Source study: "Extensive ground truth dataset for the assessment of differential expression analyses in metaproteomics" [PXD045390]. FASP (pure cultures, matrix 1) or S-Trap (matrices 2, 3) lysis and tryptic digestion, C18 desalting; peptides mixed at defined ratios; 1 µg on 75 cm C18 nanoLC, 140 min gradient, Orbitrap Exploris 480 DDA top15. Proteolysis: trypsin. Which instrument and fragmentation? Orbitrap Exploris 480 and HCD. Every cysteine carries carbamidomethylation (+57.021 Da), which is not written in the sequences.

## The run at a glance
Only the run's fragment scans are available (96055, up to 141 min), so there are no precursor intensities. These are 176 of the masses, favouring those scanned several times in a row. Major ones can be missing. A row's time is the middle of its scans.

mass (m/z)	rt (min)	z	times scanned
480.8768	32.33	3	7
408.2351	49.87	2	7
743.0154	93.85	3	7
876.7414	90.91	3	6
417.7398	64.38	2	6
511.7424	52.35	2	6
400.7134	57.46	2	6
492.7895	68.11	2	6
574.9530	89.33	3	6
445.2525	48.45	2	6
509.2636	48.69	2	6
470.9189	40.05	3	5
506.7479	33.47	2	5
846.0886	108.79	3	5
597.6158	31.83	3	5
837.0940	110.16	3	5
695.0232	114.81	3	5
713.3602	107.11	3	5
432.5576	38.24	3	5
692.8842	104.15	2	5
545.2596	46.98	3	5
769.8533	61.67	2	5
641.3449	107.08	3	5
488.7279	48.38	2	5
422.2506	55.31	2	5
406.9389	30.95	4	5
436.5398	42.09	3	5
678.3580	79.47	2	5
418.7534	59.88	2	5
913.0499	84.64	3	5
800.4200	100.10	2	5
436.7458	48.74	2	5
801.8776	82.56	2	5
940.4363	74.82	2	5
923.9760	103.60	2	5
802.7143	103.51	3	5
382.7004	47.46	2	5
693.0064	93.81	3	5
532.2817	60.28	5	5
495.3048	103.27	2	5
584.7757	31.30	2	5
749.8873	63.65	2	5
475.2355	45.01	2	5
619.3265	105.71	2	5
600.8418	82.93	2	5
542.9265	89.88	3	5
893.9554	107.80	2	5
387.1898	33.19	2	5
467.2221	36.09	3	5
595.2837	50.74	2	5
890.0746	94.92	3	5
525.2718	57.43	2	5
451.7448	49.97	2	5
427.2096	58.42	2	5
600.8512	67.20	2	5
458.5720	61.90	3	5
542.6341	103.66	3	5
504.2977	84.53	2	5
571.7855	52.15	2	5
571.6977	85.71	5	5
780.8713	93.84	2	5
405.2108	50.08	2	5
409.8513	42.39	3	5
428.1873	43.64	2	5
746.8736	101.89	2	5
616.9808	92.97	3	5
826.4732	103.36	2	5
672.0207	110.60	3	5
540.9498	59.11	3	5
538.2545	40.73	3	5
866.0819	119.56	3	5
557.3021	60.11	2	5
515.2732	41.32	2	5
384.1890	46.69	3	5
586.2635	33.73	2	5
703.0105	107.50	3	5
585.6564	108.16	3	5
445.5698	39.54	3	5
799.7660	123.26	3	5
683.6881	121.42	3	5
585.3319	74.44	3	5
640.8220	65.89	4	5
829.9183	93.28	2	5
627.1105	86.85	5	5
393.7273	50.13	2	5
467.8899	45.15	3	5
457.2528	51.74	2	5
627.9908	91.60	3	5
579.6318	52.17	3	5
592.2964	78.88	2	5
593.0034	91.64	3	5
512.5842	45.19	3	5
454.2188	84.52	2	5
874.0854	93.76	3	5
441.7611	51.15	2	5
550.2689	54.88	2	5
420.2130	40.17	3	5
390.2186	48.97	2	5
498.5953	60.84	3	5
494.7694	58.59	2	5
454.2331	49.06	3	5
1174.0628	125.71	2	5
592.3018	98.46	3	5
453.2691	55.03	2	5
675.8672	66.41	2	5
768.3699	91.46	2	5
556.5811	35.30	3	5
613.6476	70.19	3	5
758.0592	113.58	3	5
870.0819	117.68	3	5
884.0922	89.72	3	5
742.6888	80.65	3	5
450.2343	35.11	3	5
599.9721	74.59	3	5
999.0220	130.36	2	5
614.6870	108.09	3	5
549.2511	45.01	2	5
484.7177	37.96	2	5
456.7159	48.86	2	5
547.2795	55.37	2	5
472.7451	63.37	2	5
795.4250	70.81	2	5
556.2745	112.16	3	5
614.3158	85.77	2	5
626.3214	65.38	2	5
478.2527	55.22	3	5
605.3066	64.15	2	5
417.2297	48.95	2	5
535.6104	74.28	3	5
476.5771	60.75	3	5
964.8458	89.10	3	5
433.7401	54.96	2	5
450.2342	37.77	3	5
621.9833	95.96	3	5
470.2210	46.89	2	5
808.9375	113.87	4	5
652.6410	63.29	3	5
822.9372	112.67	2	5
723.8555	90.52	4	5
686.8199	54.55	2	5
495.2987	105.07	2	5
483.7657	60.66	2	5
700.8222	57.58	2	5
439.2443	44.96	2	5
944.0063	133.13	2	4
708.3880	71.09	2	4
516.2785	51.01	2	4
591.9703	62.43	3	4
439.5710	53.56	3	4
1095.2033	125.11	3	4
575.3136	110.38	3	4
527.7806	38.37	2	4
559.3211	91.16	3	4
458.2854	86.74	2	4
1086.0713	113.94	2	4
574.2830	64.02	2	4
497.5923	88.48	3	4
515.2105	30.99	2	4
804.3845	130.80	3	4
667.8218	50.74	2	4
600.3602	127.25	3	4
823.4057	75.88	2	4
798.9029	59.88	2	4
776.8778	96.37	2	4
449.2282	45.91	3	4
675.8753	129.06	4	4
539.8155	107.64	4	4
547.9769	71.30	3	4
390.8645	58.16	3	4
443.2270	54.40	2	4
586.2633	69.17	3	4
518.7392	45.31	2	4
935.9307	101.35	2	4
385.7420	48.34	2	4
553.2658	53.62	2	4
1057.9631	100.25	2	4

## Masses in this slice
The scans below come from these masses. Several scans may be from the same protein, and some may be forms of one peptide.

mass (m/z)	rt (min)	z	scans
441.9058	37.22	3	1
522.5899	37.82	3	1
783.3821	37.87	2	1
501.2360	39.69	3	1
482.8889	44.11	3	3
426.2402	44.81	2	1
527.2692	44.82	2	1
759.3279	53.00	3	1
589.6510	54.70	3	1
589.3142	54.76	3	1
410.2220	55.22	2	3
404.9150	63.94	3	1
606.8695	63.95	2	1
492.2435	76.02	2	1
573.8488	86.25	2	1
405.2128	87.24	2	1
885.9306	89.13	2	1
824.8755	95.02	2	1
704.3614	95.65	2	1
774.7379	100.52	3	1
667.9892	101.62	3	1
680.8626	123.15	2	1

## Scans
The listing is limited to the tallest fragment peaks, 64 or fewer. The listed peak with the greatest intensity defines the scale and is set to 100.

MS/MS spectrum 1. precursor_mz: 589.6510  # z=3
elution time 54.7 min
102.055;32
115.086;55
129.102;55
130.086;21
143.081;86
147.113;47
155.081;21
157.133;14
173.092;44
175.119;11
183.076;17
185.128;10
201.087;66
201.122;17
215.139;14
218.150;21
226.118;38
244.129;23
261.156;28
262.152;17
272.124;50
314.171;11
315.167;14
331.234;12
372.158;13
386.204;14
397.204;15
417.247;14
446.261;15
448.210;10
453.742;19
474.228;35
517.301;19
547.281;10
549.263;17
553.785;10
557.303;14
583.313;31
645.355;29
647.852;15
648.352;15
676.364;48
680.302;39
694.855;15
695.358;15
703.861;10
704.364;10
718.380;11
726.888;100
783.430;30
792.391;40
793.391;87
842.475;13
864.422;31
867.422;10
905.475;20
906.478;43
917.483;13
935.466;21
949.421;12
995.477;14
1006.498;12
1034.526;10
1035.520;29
Labelled peaks: y13^2 726.888 | b2 201.087 | y1-18 129.102 | y12^2 676.364 | y1 147.113 | a2 173.092 | a1 102.055 | precursor-18^3 583.313 | y14^2 783.430 | y2 261.156 | y2-17 244.129 | y1-17 130.086 | b2-18 183.076 | b4-18 397.204 | y11^2 M+1 648.352 | y11^2 647.852 | b13-18^2 M+1 695.358 | b13-18^2 694.855 | y4 417.247 | b3 314.171 | y13-17^2 718.380 | b13^2 M+1 704.364 | b13^2 703.861
Likeliest peptide: EAITGHRPTWTVGVNK isolated at M+1
Confidence: almost certain, 99%
Protein: DNAJ chaperone family protein (RL4350, Q1MB48, Rhizobium johnstonii)

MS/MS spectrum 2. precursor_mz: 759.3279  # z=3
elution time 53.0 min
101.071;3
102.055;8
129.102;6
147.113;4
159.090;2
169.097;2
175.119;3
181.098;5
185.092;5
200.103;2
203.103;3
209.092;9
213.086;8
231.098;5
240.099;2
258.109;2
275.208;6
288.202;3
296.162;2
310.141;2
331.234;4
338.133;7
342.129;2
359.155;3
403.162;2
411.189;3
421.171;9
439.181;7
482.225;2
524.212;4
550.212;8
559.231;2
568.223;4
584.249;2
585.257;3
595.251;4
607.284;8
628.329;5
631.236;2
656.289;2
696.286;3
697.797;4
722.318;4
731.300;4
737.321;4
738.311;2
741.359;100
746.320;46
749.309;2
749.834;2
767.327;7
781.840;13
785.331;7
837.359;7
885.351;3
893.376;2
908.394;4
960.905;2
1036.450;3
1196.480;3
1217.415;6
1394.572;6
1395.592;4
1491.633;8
Labelled peaks: y12^2 746.320 | y13^2 781.840 | b2-18 209.092 | internal ET-18 213.086 | y5 607.284 | a1 102.055 | y12 1491.633 | b3-18 338.133 | y14-17^2 837.359 | b7-18 767.327 | b4-18 439.181 | b7 785.331 | y2 275.208 | y11 1394.572 | y1-18 129.102 | internal ET 231.098 | y1 147.113 | b5-18 568.223 | y7 908.394 | y6 722.318 | y11^2 697.797 | y12-18^2 737.321 | internal TEQ 359.155 | internal ET-28 203.103 | b6-18 696.286 | y8 1036.450 | y9 1196.480 | imm. Q 101.071 | internal EQ 258.109 | internal PETEQA 656.289 | internal AP 169.097 | imm. W 159.090 | internal EQ-18 240.099 | internal QA 200.103 | internal PPTCQ 584.249 | internal PPT 296.162 | y16^2 960.905
Likeliest peptide: EPETEQAPPTCQWDGCDKK
Confidence: almost certain, 99%
Protein: DNAJ chaperone family protein (RL4350, Q1MB48, Rhizobium johnstonii)

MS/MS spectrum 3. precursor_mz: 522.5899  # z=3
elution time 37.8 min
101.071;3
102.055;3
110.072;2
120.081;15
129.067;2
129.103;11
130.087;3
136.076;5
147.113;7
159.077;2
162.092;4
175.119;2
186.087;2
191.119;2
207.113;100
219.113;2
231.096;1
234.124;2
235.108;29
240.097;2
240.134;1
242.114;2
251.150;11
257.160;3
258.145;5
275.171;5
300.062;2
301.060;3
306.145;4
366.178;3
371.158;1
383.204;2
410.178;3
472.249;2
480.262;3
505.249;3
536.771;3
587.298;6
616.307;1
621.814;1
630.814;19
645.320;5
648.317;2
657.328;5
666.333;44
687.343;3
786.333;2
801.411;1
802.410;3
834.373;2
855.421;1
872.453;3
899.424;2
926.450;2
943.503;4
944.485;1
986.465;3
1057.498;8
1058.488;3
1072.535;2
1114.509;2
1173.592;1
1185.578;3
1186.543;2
Labelled peaks: a2 207.113 | y13^2 666.333 | b2 235.108 | y12^2 630.814 | imm. F 120.081 | y1-18 129.103 | y1 147.113 | y11^2 587.298 | y2-17 258.145 | y2 275.171 | y13-18^2 657.328 | y6 645.320 | y9 943.503 | b3 306.145 | y2-18 257.160 | y8 872.453 | y1-17 130.087 | imm. Q 101.071 | y10^2 536.771 | imm. E 102.055 | internal FA-28 191.119 | internal PSG 242.114 | internal AS 159.077 | internal FA 219.113 | y10 1072.535 | y9^2 472.249 | y7 801.411 | y8-17 855.421 | y12-18^2 621.814 | y11 1173.592 | internal TE 231.096 | internal PSGE 371.158
Likeliest peptide: SFASTEAARPSGEQK
Confidence: almost certain, 99%
Protein: Transmembrane protein (RL1179, Q1MK34, Rhizobium johnstonii)

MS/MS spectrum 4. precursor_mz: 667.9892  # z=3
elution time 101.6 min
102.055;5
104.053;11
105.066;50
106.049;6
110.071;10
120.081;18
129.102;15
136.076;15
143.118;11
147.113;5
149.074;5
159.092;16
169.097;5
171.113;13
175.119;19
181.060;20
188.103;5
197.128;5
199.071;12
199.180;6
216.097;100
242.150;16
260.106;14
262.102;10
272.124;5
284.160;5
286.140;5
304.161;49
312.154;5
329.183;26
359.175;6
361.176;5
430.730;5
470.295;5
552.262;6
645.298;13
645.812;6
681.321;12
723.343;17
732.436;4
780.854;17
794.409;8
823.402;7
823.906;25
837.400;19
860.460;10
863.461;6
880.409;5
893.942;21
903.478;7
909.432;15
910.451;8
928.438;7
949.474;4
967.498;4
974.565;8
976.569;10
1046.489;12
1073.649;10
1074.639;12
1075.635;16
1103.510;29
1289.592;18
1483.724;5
Labelled peaks: b2 216.097 | y2 304.161 | y9 1103.510 | b3 329.183 | y15^2 893.942 | y1 175.119 | y14^2 837.400 | y10 1289.592 | y13^2 780.854 | y12^2 723.343 | internal QL 242.150 | imm. W 159.092 | imm. Y 136.076 | y7 909.432 | y10^2 645.298 | b2-17 199.071 | y5 681.321 | y8 1046.489 | imm. H 110.071 | y6 794.409 | y9^2 552.262 | a2 188.103 | b3-17 312.154 | internal DGV 272.124 | internal LDG 286.140 | imm. E 102.055
Likeliest peptide: SQLLDGVWGHDIYVDER
Confidence: highly likely, 90%
Protein: Phosphate regulon transcriptional regulatory protein PhoB (phoB, Q1MLW2, Rhizobium johnstonii)

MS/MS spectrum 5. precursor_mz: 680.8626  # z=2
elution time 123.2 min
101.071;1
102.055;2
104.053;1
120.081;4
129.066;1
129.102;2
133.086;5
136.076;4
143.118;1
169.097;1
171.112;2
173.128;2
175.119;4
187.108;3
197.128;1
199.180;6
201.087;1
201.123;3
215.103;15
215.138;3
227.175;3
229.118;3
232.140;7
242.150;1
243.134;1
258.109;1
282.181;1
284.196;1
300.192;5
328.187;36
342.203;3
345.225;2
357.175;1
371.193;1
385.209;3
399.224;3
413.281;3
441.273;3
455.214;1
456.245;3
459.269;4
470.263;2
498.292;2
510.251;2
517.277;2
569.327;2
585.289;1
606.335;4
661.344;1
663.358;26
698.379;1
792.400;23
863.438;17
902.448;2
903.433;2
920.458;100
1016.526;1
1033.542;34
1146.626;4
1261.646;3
Labelled peaks: b3 328.187 | y9 1033.542 | y7 863.438 | b2 215.103 | a3 300.192 | y10 1146.626 | y1 175.119 | y11 1261.646 | a2 187.108 | b4 399.224 | y9^2 517.277 | b5 498.292 | internal LAV 284.196 | imm. M 104.053 | y9-17 1016.526
Likeliest peptide: VDLAVPMM(+15.99)LSLR
Confidence: less likely, 15%
Not ruled out: VDLAVPM(+15.99)MLSLR (less likely, 10%)
The peaks do not settle the modification site.
Protein: Plastid lipid-associated protein/fibrillin conserved domain-containing protein (CHLRE_14g611450v5, A0A2K3CX90, Chlamydomonas reinhardtii), if the peptide is right

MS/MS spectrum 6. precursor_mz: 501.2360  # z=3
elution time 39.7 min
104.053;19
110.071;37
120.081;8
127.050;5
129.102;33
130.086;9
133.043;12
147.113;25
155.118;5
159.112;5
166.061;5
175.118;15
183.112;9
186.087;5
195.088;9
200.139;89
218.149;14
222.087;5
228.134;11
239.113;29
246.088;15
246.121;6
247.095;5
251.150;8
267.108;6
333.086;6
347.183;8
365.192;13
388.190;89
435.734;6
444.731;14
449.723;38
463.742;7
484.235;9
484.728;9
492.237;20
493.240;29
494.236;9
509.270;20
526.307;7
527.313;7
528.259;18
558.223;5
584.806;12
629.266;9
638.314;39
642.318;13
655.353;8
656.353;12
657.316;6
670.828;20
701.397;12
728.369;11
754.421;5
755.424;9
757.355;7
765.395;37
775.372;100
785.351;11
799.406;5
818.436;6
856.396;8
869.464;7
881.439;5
Labelled peaks: imm. H 110.071 | y11^2 670.828 | y8^2 528.259 | y1 175.118 | y10^2 642.318 | y9^2 584.806 | a1 133.043 | y7^2 463.742 | b3 333.086
Likeliest peptide: CGDIELDRETHR isolated at M+1
Confidence: highly likely, 90%
Protein: Phosphate regulon transcriptional regulatory protein PhoB (phoB, Q1MLW2, Rhizobium johnstonii)

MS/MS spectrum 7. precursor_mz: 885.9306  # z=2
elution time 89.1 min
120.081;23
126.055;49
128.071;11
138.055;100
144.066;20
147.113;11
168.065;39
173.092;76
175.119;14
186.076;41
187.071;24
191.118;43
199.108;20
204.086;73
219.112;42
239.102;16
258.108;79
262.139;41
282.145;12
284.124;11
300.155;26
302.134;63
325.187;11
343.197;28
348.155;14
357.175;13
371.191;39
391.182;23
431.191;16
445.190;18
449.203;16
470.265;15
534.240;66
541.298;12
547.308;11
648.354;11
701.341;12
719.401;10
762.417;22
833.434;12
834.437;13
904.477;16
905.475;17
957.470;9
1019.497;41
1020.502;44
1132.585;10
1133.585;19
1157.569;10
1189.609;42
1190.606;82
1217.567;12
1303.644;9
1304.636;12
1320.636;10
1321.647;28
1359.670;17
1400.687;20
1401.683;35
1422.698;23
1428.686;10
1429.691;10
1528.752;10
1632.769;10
Labelled peaks: y12 M+1 1190.606 | y10 M+1 1020.502 | a2 191.118 | y12 1189.609 | b2 219.112 | y10 1019.497 | y13 M+1 1321.647 | imm. F 120.081 | y11 M+1 1133.585 | y9 M+1 905.475 | b4-18 431.191 | y9 904.477 | b4 449.203 | b3 348.155 | y8 M+1 834.437 | y8 833.434 | y6 648.354 | y1 147.113 | y5 547.308 | y13 1320.636 | y11 1132.585 | y7 719.401
Likeliest peptide: AFETMGLDANATSAEIK isolated at M+2
Confidence: almost certain, 99%
Protein: DNAJ chaperone family protein (RL4350, Q1MB48, Rhizobium johnstonii)

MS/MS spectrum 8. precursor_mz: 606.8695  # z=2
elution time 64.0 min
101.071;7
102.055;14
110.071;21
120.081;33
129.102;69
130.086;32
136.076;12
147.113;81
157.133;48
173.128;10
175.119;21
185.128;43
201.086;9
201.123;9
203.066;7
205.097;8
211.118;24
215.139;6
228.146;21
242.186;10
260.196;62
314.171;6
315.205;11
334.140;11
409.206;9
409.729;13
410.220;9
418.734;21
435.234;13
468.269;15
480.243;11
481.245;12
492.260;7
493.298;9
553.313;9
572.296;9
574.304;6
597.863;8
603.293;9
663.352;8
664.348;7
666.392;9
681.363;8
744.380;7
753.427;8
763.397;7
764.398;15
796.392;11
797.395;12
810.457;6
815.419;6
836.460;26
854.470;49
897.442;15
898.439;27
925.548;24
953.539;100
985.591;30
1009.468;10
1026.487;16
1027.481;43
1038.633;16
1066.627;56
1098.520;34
Labelled peaks: b9 953.539 | y1 147.113 | y1-18 129.102 | y2 260.196 | b10 1066.627 | b8 854.470 | y1-17 130.086 | y9 985.591 | b8-18 836.460 | b2-17 211.118 | a9 925.548 | b8-18^2 418.734 | b2 228.146 | a10 1038.633 | b9-18^2 468.269 | imm. E 102.055 | internal LS-28 173.128 | y2-18 242.186 | b5 553.313 | internal LS 201.123 | y9^2 493.298 | b6 666.392 | b7 753.427 | precursor-18^2 597.863
Likeliest peptide: ARPEVLSTVLK
Confidence: almost certain, 99%
Protein: Phosphate regulon transcriptional regulatory protein PhoB (phoB, Q1MLW2, Rhizobium johnstonii)

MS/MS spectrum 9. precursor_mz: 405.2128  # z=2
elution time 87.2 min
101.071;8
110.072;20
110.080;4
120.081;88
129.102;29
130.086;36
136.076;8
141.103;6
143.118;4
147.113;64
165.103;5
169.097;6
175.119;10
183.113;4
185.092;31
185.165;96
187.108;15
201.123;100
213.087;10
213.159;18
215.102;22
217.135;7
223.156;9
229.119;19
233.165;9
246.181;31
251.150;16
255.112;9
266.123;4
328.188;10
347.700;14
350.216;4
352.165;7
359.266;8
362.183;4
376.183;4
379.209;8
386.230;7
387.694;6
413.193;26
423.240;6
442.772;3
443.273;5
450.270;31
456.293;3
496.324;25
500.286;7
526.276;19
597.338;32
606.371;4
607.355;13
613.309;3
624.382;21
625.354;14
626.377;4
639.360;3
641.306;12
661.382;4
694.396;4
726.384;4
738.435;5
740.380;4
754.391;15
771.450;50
Labelled peaks: imm. F 120.081 | y1 147.113 | y1-17 130.086 | y5 597.338 | y2 246.181 | y4 450.270 | a2 185.092 | y1-18 129.102 | y6^2 347.700 | b2 213.087 | internal FGF 352.165 | y6 694.396
Likeliest peptide: DPFGFVK
Confidence: almost certain, 99%
Protein: DNAJ chaperone family protein (RL4350, Q1MB48, Rhizobium johnstonii)
Probably mixed in: IVDLFQHIVK, 3+, precursor 404.58. Ions: b2 213.159 | b3 328.188 | y3 359.266 | y4 496.324 | y5 624.382 | y6 771.450

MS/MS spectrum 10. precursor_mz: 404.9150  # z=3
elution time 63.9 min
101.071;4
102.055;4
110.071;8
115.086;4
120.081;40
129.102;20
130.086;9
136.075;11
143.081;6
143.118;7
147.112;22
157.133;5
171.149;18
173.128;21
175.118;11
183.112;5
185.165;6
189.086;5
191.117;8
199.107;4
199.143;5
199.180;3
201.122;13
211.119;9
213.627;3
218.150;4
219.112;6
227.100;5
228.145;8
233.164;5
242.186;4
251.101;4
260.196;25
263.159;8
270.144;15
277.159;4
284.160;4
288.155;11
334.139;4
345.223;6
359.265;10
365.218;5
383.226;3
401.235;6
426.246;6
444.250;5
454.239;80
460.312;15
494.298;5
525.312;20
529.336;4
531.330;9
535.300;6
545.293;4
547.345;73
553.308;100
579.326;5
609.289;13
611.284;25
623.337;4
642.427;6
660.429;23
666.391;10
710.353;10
The same neutral mass as scan 8, at another charge and at about the same time. Shared peaks include scan 8's b2, b5, b6, y1 and y2.
Labelled peaks: b5 553.308 | b4 454.239 | y5 547.345 | y2 260.196 | y6 660.429 | y1 147.112 | internal LS-28 173.128 | y1-18 129.102 | a5 525.312 | y4 460.312 | internal STV-18 270.144 | internal LS 201.122 | internal STV 288.155 | b6 666.391 | y3 359.265 | y1-17 130.086 | b2-17 211.119 | b2 228.145 | b5-18 535.300 | a4 426.246 | b4-17^2 219.112 | internal VLST 401.235 | internal LS-18 183.112 | internal PE 227.100 | internal ST 189.086 | internal PE-28 199.107 | y5-18 529.336 | y2-18 242.186 | imm. E 102.055 | b5^2 277.159
Likeliest peptide: ARPEVLSTVLK
Confidence: almost certain, 99%
Protein: Phosphate regulon transcriptional regulatory protein PhoB (phoB, Q1MLW2, Rhizobium johnstonii)

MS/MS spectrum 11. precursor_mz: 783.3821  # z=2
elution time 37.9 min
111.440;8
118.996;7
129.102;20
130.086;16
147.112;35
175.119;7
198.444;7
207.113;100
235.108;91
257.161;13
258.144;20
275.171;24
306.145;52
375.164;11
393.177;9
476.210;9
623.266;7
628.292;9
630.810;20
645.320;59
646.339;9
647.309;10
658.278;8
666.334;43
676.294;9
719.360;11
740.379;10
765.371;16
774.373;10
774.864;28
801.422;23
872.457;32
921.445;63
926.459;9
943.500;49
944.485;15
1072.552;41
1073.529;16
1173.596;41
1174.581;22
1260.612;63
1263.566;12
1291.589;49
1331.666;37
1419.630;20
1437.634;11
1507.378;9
The same neutral mass as scan 3, at another charge and at about the same time. Recurring here: scan 3's y6, y7, y8, y9, y10, y11, y12^2 and y13^2.
Labelled peaks: a2 207.113 | b2 235.108 | y12 1260.612 | b9 921.445 | y6 645.320 | b3 306.145 | y9 943.500 | b13 1291.589 | y13^2 666.334 | y10 1072.552 | y11 1173.596 | y13 1331.666 | y1 147.112 | y8 872.457 | precursor-17^2 774.864 | y2 275.171 | y7 801.422 | y12^2 630.810 | b14 1419.630 | y2-17 258.144 | y1-18 129.102 | y1-17 130.086 | y2-18 257.161 | b4-18 375.164 | precursor-18^2 774.373 | y6-17 628.292 | b5-18 476.210 | y9-17 926.459 | b4 393.177 | b7-18 676.294 | b6 623.266
Likeliest peptide: SFASTEAARPSGEQK
Confidence: almost certain, 99%
Protein: Transmembrane protein (RL1179, Q1MK34, Rhizobium johnstonii)

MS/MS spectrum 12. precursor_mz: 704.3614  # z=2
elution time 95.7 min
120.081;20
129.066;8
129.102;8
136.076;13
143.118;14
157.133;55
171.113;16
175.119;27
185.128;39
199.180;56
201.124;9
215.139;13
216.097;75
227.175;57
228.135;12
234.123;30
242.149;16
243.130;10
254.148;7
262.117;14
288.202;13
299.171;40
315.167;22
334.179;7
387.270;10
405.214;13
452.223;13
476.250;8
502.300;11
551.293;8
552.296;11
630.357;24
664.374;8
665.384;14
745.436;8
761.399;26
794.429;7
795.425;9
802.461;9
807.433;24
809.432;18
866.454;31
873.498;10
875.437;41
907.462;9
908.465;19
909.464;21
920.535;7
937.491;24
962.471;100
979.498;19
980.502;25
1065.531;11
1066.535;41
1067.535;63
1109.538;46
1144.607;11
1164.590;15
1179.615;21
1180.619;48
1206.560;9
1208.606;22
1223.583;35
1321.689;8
Labelled peaks: y8 962.471 | a2 157.133 | y9 1109.538 | y7 875.437 | b3 299.171 | b2 185.128 | y10 1223.583 | y1 175.119 | y6 761.399 | y5 630.357 | imm. F 120.081 | y2 288.202 | y4 502.300 | y3 387.270 | y10-17 1206.560
Likeliest peptide: ALNFSNMQDVIR
Confidence: highly likely, 90%
Protein: Phosphate regulon transcriptional regulatory protein PhoB (phoB, Q1MLW2, Rhizobium johnstonii)
Probably mixed in: TNVAGIYAIGDVAGPPM(+15.99)LAHK, 3+, precursor 704.37. Ions: b2 216.097 | b3 315.167 | y7 809.432 | y8 866.454 | y9 937.491 | y12 1208.606 | y13 1321.689

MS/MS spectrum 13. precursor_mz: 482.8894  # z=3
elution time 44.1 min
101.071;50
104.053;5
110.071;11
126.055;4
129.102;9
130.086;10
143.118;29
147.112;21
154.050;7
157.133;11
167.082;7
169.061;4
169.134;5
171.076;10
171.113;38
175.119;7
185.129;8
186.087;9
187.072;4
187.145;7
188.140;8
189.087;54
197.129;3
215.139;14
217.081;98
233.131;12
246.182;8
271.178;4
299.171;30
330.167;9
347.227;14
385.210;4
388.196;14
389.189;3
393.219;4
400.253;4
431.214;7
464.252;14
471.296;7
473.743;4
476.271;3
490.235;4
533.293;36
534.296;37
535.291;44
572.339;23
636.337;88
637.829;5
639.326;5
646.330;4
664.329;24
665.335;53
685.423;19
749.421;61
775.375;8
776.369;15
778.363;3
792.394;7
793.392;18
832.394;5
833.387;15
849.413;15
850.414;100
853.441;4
Labelled peaks: none made
Likeliest peptide: no peptide assigned
A peptide near this m/z would explain some peaks: LGQMGETVK, 2+, precursor 481.75. Ions: y1 147.112 | b2 171.113 | y2 246.182 | b3 299.171 | y3 347.227 | y4 476.271 | y5 533.293 | y6 664.329 | y7 792.394 | y8 849.413

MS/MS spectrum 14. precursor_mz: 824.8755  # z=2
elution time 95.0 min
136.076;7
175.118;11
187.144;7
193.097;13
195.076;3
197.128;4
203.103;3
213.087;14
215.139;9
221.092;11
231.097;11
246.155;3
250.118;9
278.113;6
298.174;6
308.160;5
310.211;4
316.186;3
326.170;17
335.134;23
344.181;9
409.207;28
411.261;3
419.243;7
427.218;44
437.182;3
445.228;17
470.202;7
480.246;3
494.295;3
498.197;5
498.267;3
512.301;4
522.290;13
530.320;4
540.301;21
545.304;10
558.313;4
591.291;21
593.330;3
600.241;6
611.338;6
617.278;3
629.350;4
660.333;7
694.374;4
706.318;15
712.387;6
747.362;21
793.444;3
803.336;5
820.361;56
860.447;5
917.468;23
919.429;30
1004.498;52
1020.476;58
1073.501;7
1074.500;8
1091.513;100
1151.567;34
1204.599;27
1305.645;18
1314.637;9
Labelled peaks: y10 1004.498 | y11 1151.567 | y9 917.468 | b3 335.134 | y7 747.362 | a2 193.097 | b2 221.092 | y1 175.118 | y5 545.304 | y12 1314.637 | imm. Y 136.076 | y6 660.333 | a4 470.202 | y8 860.447 | b4 498.197 | y2 246.155
Likeliest peptide: GYNYFSGLSDGEIAR
Confidence: highly likely, 90%
Protein: DNAJ chaperone family protein (RL4350, Q1MB48, Rhizobium johnstonii)

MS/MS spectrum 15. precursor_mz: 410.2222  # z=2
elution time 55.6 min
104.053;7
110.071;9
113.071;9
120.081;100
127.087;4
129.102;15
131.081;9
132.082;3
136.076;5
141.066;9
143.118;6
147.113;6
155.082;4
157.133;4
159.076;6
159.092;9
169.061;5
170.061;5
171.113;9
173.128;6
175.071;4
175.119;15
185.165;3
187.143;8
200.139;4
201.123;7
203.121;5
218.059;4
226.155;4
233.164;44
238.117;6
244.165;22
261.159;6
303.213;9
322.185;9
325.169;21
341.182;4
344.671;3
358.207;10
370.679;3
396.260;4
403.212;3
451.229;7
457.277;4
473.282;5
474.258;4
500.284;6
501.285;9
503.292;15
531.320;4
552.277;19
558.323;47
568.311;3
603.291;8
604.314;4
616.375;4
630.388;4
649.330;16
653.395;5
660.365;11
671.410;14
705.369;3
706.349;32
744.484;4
Labelled peaks: imm. F 120.081 | y6 706.349 | y5^2 325.169 | y4 552.277 | y5 649.330 | y1 175.119 | b2 171.113 | y2 322.185 | y3 451.229 | a2 143.118 | y6-18^2 344.671
Likeliest peptide: LGPTEFR
Confidence: almost certain, 99%
Protein: Phosphate regulon transcriptional regulatory protein PhoB (phoB, Q1MLW2, Rhizobium johnstonii)

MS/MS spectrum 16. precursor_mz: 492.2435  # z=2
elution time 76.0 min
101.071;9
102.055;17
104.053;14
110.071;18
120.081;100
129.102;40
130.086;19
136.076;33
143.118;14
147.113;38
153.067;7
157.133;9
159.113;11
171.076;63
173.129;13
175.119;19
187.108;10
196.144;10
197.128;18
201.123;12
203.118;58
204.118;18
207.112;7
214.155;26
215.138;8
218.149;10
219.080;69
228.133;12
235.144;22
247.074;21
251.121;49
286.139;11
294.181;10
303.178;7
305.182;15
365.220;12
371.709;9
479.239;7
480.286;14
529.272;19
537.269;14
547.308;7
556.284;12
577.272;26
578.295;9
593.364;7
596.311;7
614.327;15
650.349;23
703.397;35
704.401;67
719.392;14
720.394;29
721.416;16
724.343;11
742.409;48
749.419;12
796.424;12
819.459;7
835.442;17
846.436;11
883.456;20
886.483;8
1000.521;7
Labelled peaks: none made
Likeliest peptide: no peptide assigned
A peptide near this m/z would explain some peaks: DMVQNHVLGDFAK, 3+, precursor 491.91. Ions: y1 147.113 | y2 218.149 | b2 247.074 | y3 365.220 | y5 537.269 | y6 650.349 | y7 749.419 | y8 886.483 | y9 1000.521

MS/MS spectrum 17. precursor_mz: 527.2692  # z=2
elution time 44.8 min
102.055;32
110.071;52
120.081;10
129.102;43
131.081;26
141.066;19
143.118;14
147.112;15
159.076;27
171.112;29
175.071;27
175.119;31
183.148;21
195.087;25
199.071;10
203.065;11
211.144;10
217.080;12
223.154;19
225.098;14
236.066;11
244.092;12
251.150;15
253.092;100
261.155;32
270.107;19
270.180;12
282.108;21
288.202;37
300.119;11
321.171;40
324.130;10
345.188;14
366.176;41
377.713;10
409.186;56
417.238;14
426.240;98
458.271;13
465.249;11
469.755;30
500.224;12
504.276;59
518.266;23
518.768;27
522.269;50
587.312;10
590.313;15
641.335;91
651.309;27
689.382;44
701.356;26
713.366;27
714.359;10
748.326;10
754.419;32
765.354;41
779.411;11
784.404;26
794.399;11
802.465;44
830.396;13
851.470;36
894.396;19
Labelled peaks: y7^2 426.240 | y5 641.335 | y4 504.276 | imm. H 110.071 | y5^2 321.171 | y2 288.202 | y7 851.470 | imm. E 102.055 | y6 754.419 | y1 175.119 | y8^2 469.755 | precursor-18^2 M+1 518.768 | a2 175.071 | precursor-18^2 518.266 | b3-18 282.108 | b3 300.119 | b2 203.065 | b7-18 748.326 | y6^2 377.713
Likeliest peptide: DSPLHSEIR
Confidence: almost certain, 99%
Protein: DNAJ chaperone family protein (RL4350, Q1MB48, Rhizobium johnstonii)
Probably mixed in: DHIVTLDNK, 2+, precursor 527.78. Ions: y1 147.112 | b2 253.092 | y2 261.155 | b3 366.176 | y5 590.313 | y6 689.382 | b7 794.399 | y7 802.465

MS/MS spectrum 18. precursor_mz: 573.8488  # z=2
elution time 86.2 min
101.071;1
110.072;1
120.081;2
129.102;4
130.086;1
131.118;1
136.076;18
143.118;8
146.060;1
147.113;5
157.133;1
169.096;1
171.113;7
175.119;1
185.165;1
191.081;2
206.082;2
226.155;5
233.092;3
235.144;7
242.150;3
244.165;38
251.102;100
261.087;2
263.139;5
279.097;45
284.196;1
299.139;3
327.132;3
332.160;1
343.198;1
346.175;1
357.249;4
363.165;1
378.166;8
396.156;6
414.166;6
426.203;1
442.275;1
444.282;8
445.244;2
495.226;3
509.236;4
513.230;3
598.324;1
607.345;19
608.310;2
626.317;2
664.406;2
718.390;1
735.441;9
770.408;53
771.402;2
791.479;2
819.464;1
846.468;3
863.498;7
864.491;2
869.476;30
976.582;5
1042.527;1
Labelled peaks: imm. Y 136.076 | y6 735.441 | a2 143.118 | y7 863.498 | b2 171.113 | y1 147.113 | y8 976.582 | y1-18 129.102 | y7-17 846.468 | y5 664.406 | imm. Q 101.071 | b3 284.196 | y1-17 130.086 | internal QAY 363.165
Likeliest peptide: AVIQAYQLLK
Confidence: almost certain, 99%
Protein: DNAJ chaperone family protein (RL4350, Q1MB48, Rhizobium johnstonii)
Probably mixed in: DYVYYSLPK, 2+, precursor 574.29. Ions: y2 244.165 | b2 279.097 | y3 357.249 | b3 378.166 | y4 444.282 | y5 607.345 | y6 770.408 | y7 869.476

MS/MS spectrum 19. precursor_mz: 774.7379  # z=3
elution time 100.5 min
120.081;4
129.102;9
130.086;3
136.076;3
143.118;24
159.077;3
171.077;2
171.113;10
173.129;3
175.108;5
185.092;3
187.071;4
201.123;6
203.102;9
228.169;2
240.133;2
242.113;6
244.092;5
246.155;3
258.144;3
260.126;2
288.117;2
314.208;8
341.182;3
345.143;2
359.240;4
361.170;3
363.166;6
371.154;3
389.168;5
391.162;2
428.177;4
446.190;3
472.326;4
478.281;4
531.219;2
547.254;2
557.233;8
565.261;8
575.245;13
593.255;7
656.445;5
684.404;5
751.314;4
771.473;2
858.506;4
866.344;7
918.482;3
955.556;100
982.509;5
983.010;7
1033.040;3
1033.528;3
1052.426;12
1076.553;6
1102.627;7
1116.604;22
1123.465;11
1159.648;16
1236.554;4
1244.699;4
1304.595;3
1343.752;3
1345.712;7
Labelled peaks: a2 143.118 | y10 1116.604 | b2 171.113 | y18^2 M+1 983.010 | y20^2 1076.553 | y18^2 982.509 | y6 684.404 | internal GAD 244.092 | imm. F 120.081 | y11 1244.699 | b3 258.144 | y19^2 1033.040 | y2 246.155 | b4-18 341.182 | imm. Y 136.076 | y16^2 918.482 | b3-18 240.133 | internal TGAD 345.143
Likeliest peptide: GLSTGADDYVVKPFSTPELVAR
Confidence: highly likely, 90%
Protein: Phosphate regulon transcriptional regulatory protein PhoB (phoB, Q1MLW2, Rhizobium johnstonii)
Probably mixed in: TTGEGFPSDAIILAR, 2+, precursor 774.41. Ions: b2 203.102 | b3 260.126 | y3 359.240 | b4 389.168 | b5 446.190 | y4 472.326 | b6 593.255 | y6 656.445 | y7 771.473 | y8 858.506 | y9 955.556 | y10 1102.627 | y11 1159.648 | y13 1345.712

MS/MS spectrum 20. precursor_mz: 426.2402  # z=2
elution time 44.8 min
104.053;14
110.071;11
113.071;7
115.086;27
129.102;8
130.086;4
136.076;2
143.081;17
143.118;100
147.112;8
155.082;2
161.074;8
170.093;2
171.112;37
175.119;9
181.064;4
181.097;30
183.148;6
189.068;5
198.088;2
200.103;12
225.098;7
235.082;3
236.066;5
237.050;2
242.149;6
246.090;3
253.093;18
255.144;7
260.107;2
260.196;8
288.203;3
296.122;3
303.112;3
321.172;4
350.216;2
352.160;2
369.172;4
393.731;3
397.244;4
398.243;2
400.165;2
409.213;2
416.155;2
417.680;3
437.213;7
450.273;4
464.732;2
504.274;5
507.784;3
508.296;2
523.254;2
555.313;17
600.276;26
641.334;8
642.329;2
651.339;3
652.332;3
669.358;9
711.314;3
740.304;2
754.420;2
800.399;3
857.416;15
Against scan 17, this peptide measures about 202.06 Da lighter. The peaks in common include scan 17's y1, y2, y4, y5, y5^2 and y6.
Labelled peaks: imm. H 110.071 | y1 175.119 | y5 641.334 | a2 183.148 | y4 504.274 | y5^2 321.172 | y2 288.203 | y6 754.420
Likeliest peptide: PLHSEIR
Confidence: more likely than not, 70%
Protein: DNAJ chaperone family protein (RL4350, Q1MB48, Rhizobium johnstonii), if the peptide is right

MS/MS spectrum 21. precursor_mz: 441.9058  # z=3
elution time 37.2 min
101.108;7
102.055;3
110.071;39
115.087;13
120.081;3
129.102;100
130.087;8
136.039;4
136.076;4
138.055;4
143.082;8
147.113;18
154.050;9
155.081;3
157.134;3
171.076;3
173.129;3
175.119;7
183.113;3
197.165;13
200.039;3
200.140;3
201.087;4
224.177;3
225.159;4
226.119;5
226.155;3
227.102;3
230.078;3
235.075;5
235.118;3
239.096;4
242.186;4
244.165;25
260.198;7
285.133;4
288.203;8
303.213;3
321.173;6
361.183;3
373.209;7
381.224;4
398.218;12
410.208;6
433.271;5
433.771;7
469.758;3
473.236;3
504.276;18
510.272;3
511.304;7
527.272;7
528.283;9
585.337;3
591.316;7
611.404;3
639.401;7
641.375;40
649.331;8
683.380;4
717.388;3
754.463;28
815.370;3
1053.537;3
Relative to scan 17, the neutral mass is about 270.17 Da heavier. Recurring here: scan 17's y1, y2, y4, y5^2 and y8^2. Moved by the same mass: scan 17's b2 to 473.236 (b5 here).
Labelled peaks: imm. H 110.071 | y4 504.276 | a2 115.087 | b2 143.082 | y2 288.203 | y1 175.119 | y9^2 527.272 | imm. K 101.108 | y10^2 591.316 | y5^2 321.173 | b7 683.380 | b5 473.236 | y9 1053.537 | imm. E 102.055 | y8^2 469.758
Likeliest peptide: AAKDSPLHSEIR
Confidence: almost certain, 99%
Protein: DNAJ chaperone family protein (RL4350, Q1MB48, Rhizobium johnstonii)
Probably mixed in: KIIFHPK, 2+, precursor 441.78. Ions: y1 147.113 | b2 242.186 | y2 244.165 | y3 381.224 | b5 639.401 | y5 641.375 | y6 754.463

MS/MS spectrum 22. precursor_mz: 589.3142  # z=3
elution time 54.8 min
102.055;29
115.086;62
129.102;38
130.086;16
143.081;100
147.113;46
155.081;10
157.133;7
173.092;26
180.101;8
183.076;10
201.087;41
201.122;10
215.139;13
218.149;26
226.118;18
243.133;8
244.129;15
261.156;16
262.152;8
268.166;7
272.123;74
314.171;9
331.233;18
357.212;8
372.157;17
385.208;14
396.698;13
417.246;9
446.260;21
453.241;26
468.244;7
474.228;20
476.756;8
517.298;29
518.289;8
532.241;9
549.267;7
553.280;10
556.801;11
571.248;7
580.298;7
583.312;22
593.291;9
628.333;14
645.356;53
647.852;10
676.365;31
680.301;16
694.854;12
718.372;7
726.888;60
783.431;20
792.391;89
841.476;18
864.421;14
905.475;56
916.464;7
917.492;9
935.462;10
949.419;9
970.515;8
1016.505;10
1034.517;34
Labelled peaks: y13^2 726.888 | y1 147.113 | b2 201.087 | y1-18 129.102 | y12^2 676.365 | a1 102.055 | a2 173.092 | precursor-18^3 583.312 | y14^2 783.431 | y2 261.156 | y1-17 130.086 | y2-17 244.129 | b13-18^2 694.854 | y11^2 647.852 | b2-18 183.076 | b3 314.171 | y4 417.246 | internal TVGV 357.212 | y13-17^2 718.372
Likeliest peptide: EAITGHRPTWTVGVNK
Confidence: highly likely, 90%
Protein: DNAJ chaperone family protein (RL4350, Q1MB48, Rhizobium johnstonii)
Probably mixed in: AAELM(+15.99)QADLAK, 2+, precursor 588.80. Ions: b2 143.081 | y2 218.149 | b3 272.123 | y3 331.233 | b4 385.208 | y4 446.260 | y5 517.298 | b5 532.241 | y6 645.356 | y7 792.391 | y8 905.475 | y9 1034.517

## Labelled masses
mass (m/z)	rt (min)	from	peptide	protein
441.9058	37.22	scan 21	AAKDSPLHSEIR	DNAJ chaperone family protein (Q1MB48)
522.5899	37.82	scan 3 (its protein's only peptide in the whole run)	SFASTEAARPSGEQK	Transmembrane protein (Q1MK34) (rests on one peptide)
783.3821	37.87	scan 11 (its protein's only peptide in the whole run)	SFASTEAARPSGEQK	Transmembrane protein (Q1MK34) (rests on one peptide)
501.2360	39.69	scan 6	CGDIELDRETHR isolated at M+1	phoB
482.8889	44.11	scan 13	unknown	-
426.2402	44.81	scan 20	PLHSEIR (uncertain)	DNAJ chaperone family protein (Q1MB48), if the peptide is right
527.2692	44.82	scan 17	DSPLHSEIR	DNAJ chaperone family protein (Q1MB48)
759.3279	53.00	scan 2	EPETEQAPPTCQWDGCDKK	DNAJ chaperone family protein (Q1MB48)
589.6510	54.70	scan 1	EAITGHRPTWTVGVNK isolated at M+1	DNAJ chaperone family protein (Q1MB48)
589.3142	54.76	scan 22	EAITGHRPTWTVGVNK	DNAJ chaperone family protein (Q1MB48)
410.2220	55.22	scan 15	LGPTEFR	phoB
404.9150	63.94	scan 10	ARPEVLSTVLK	phoB
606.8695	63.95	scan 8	ARPEVLSTVLK	phoB
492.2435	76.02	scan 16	unknown	-
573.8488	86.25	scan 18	AVIQAYQLLK	DNAJ chaperone family protein (Q1MB48)
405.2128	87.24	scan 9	DPFGFVK	DNAJ chaperone family protein (Q1MB48)
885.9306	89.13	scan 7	AFETMGLDANATSAEIK isolated at M+2	DNAJ chaperone family protein (Q1MB48)
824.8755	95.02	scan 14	GYNYFSGLSDGEIAR	DNAJ chaperone family protein (Q1MB48)
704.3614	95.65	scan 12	ALNFSNMQDVIR	phoB
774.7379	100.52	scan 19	GLSTGADDYVVKPFSTPELVAR	phoB
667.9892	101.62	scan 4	SQLLDGVWGHDIYVDER	phoB
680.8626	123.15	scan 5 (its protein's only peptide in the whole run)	VDLAVPMM(+15.99)LSLR (only a guess)	Plastid lipid-associated protein/fibrillin conserved domain-containing protein (A0A2K3CX90), if the peptide is right (rests on one peptide)

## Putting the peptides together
- Scans 1, 2, 7, 9, 14, 17, 18, 21 and 22: 8 peptides of DNAJ chaperone family protein (RL4350, Q1MB48, Rhizobium johnstonii). These scans cover residues 18-36, 65-79, 83-110, 119-125, 148-164 and 191-200 of its 205 residues. Scan 20 may belong here too.
- Scans 4, 6, 8, 10, 12, 15 and 19: 6 peptides of Phosphate regulon transcriptional regulatory protein PhoB (phoB, Q1MLW2, Rhizobium johnstonii). These scans cover residues 94-115, 123-145, 155-161, 177-193 and 205-216 of its 227 residues.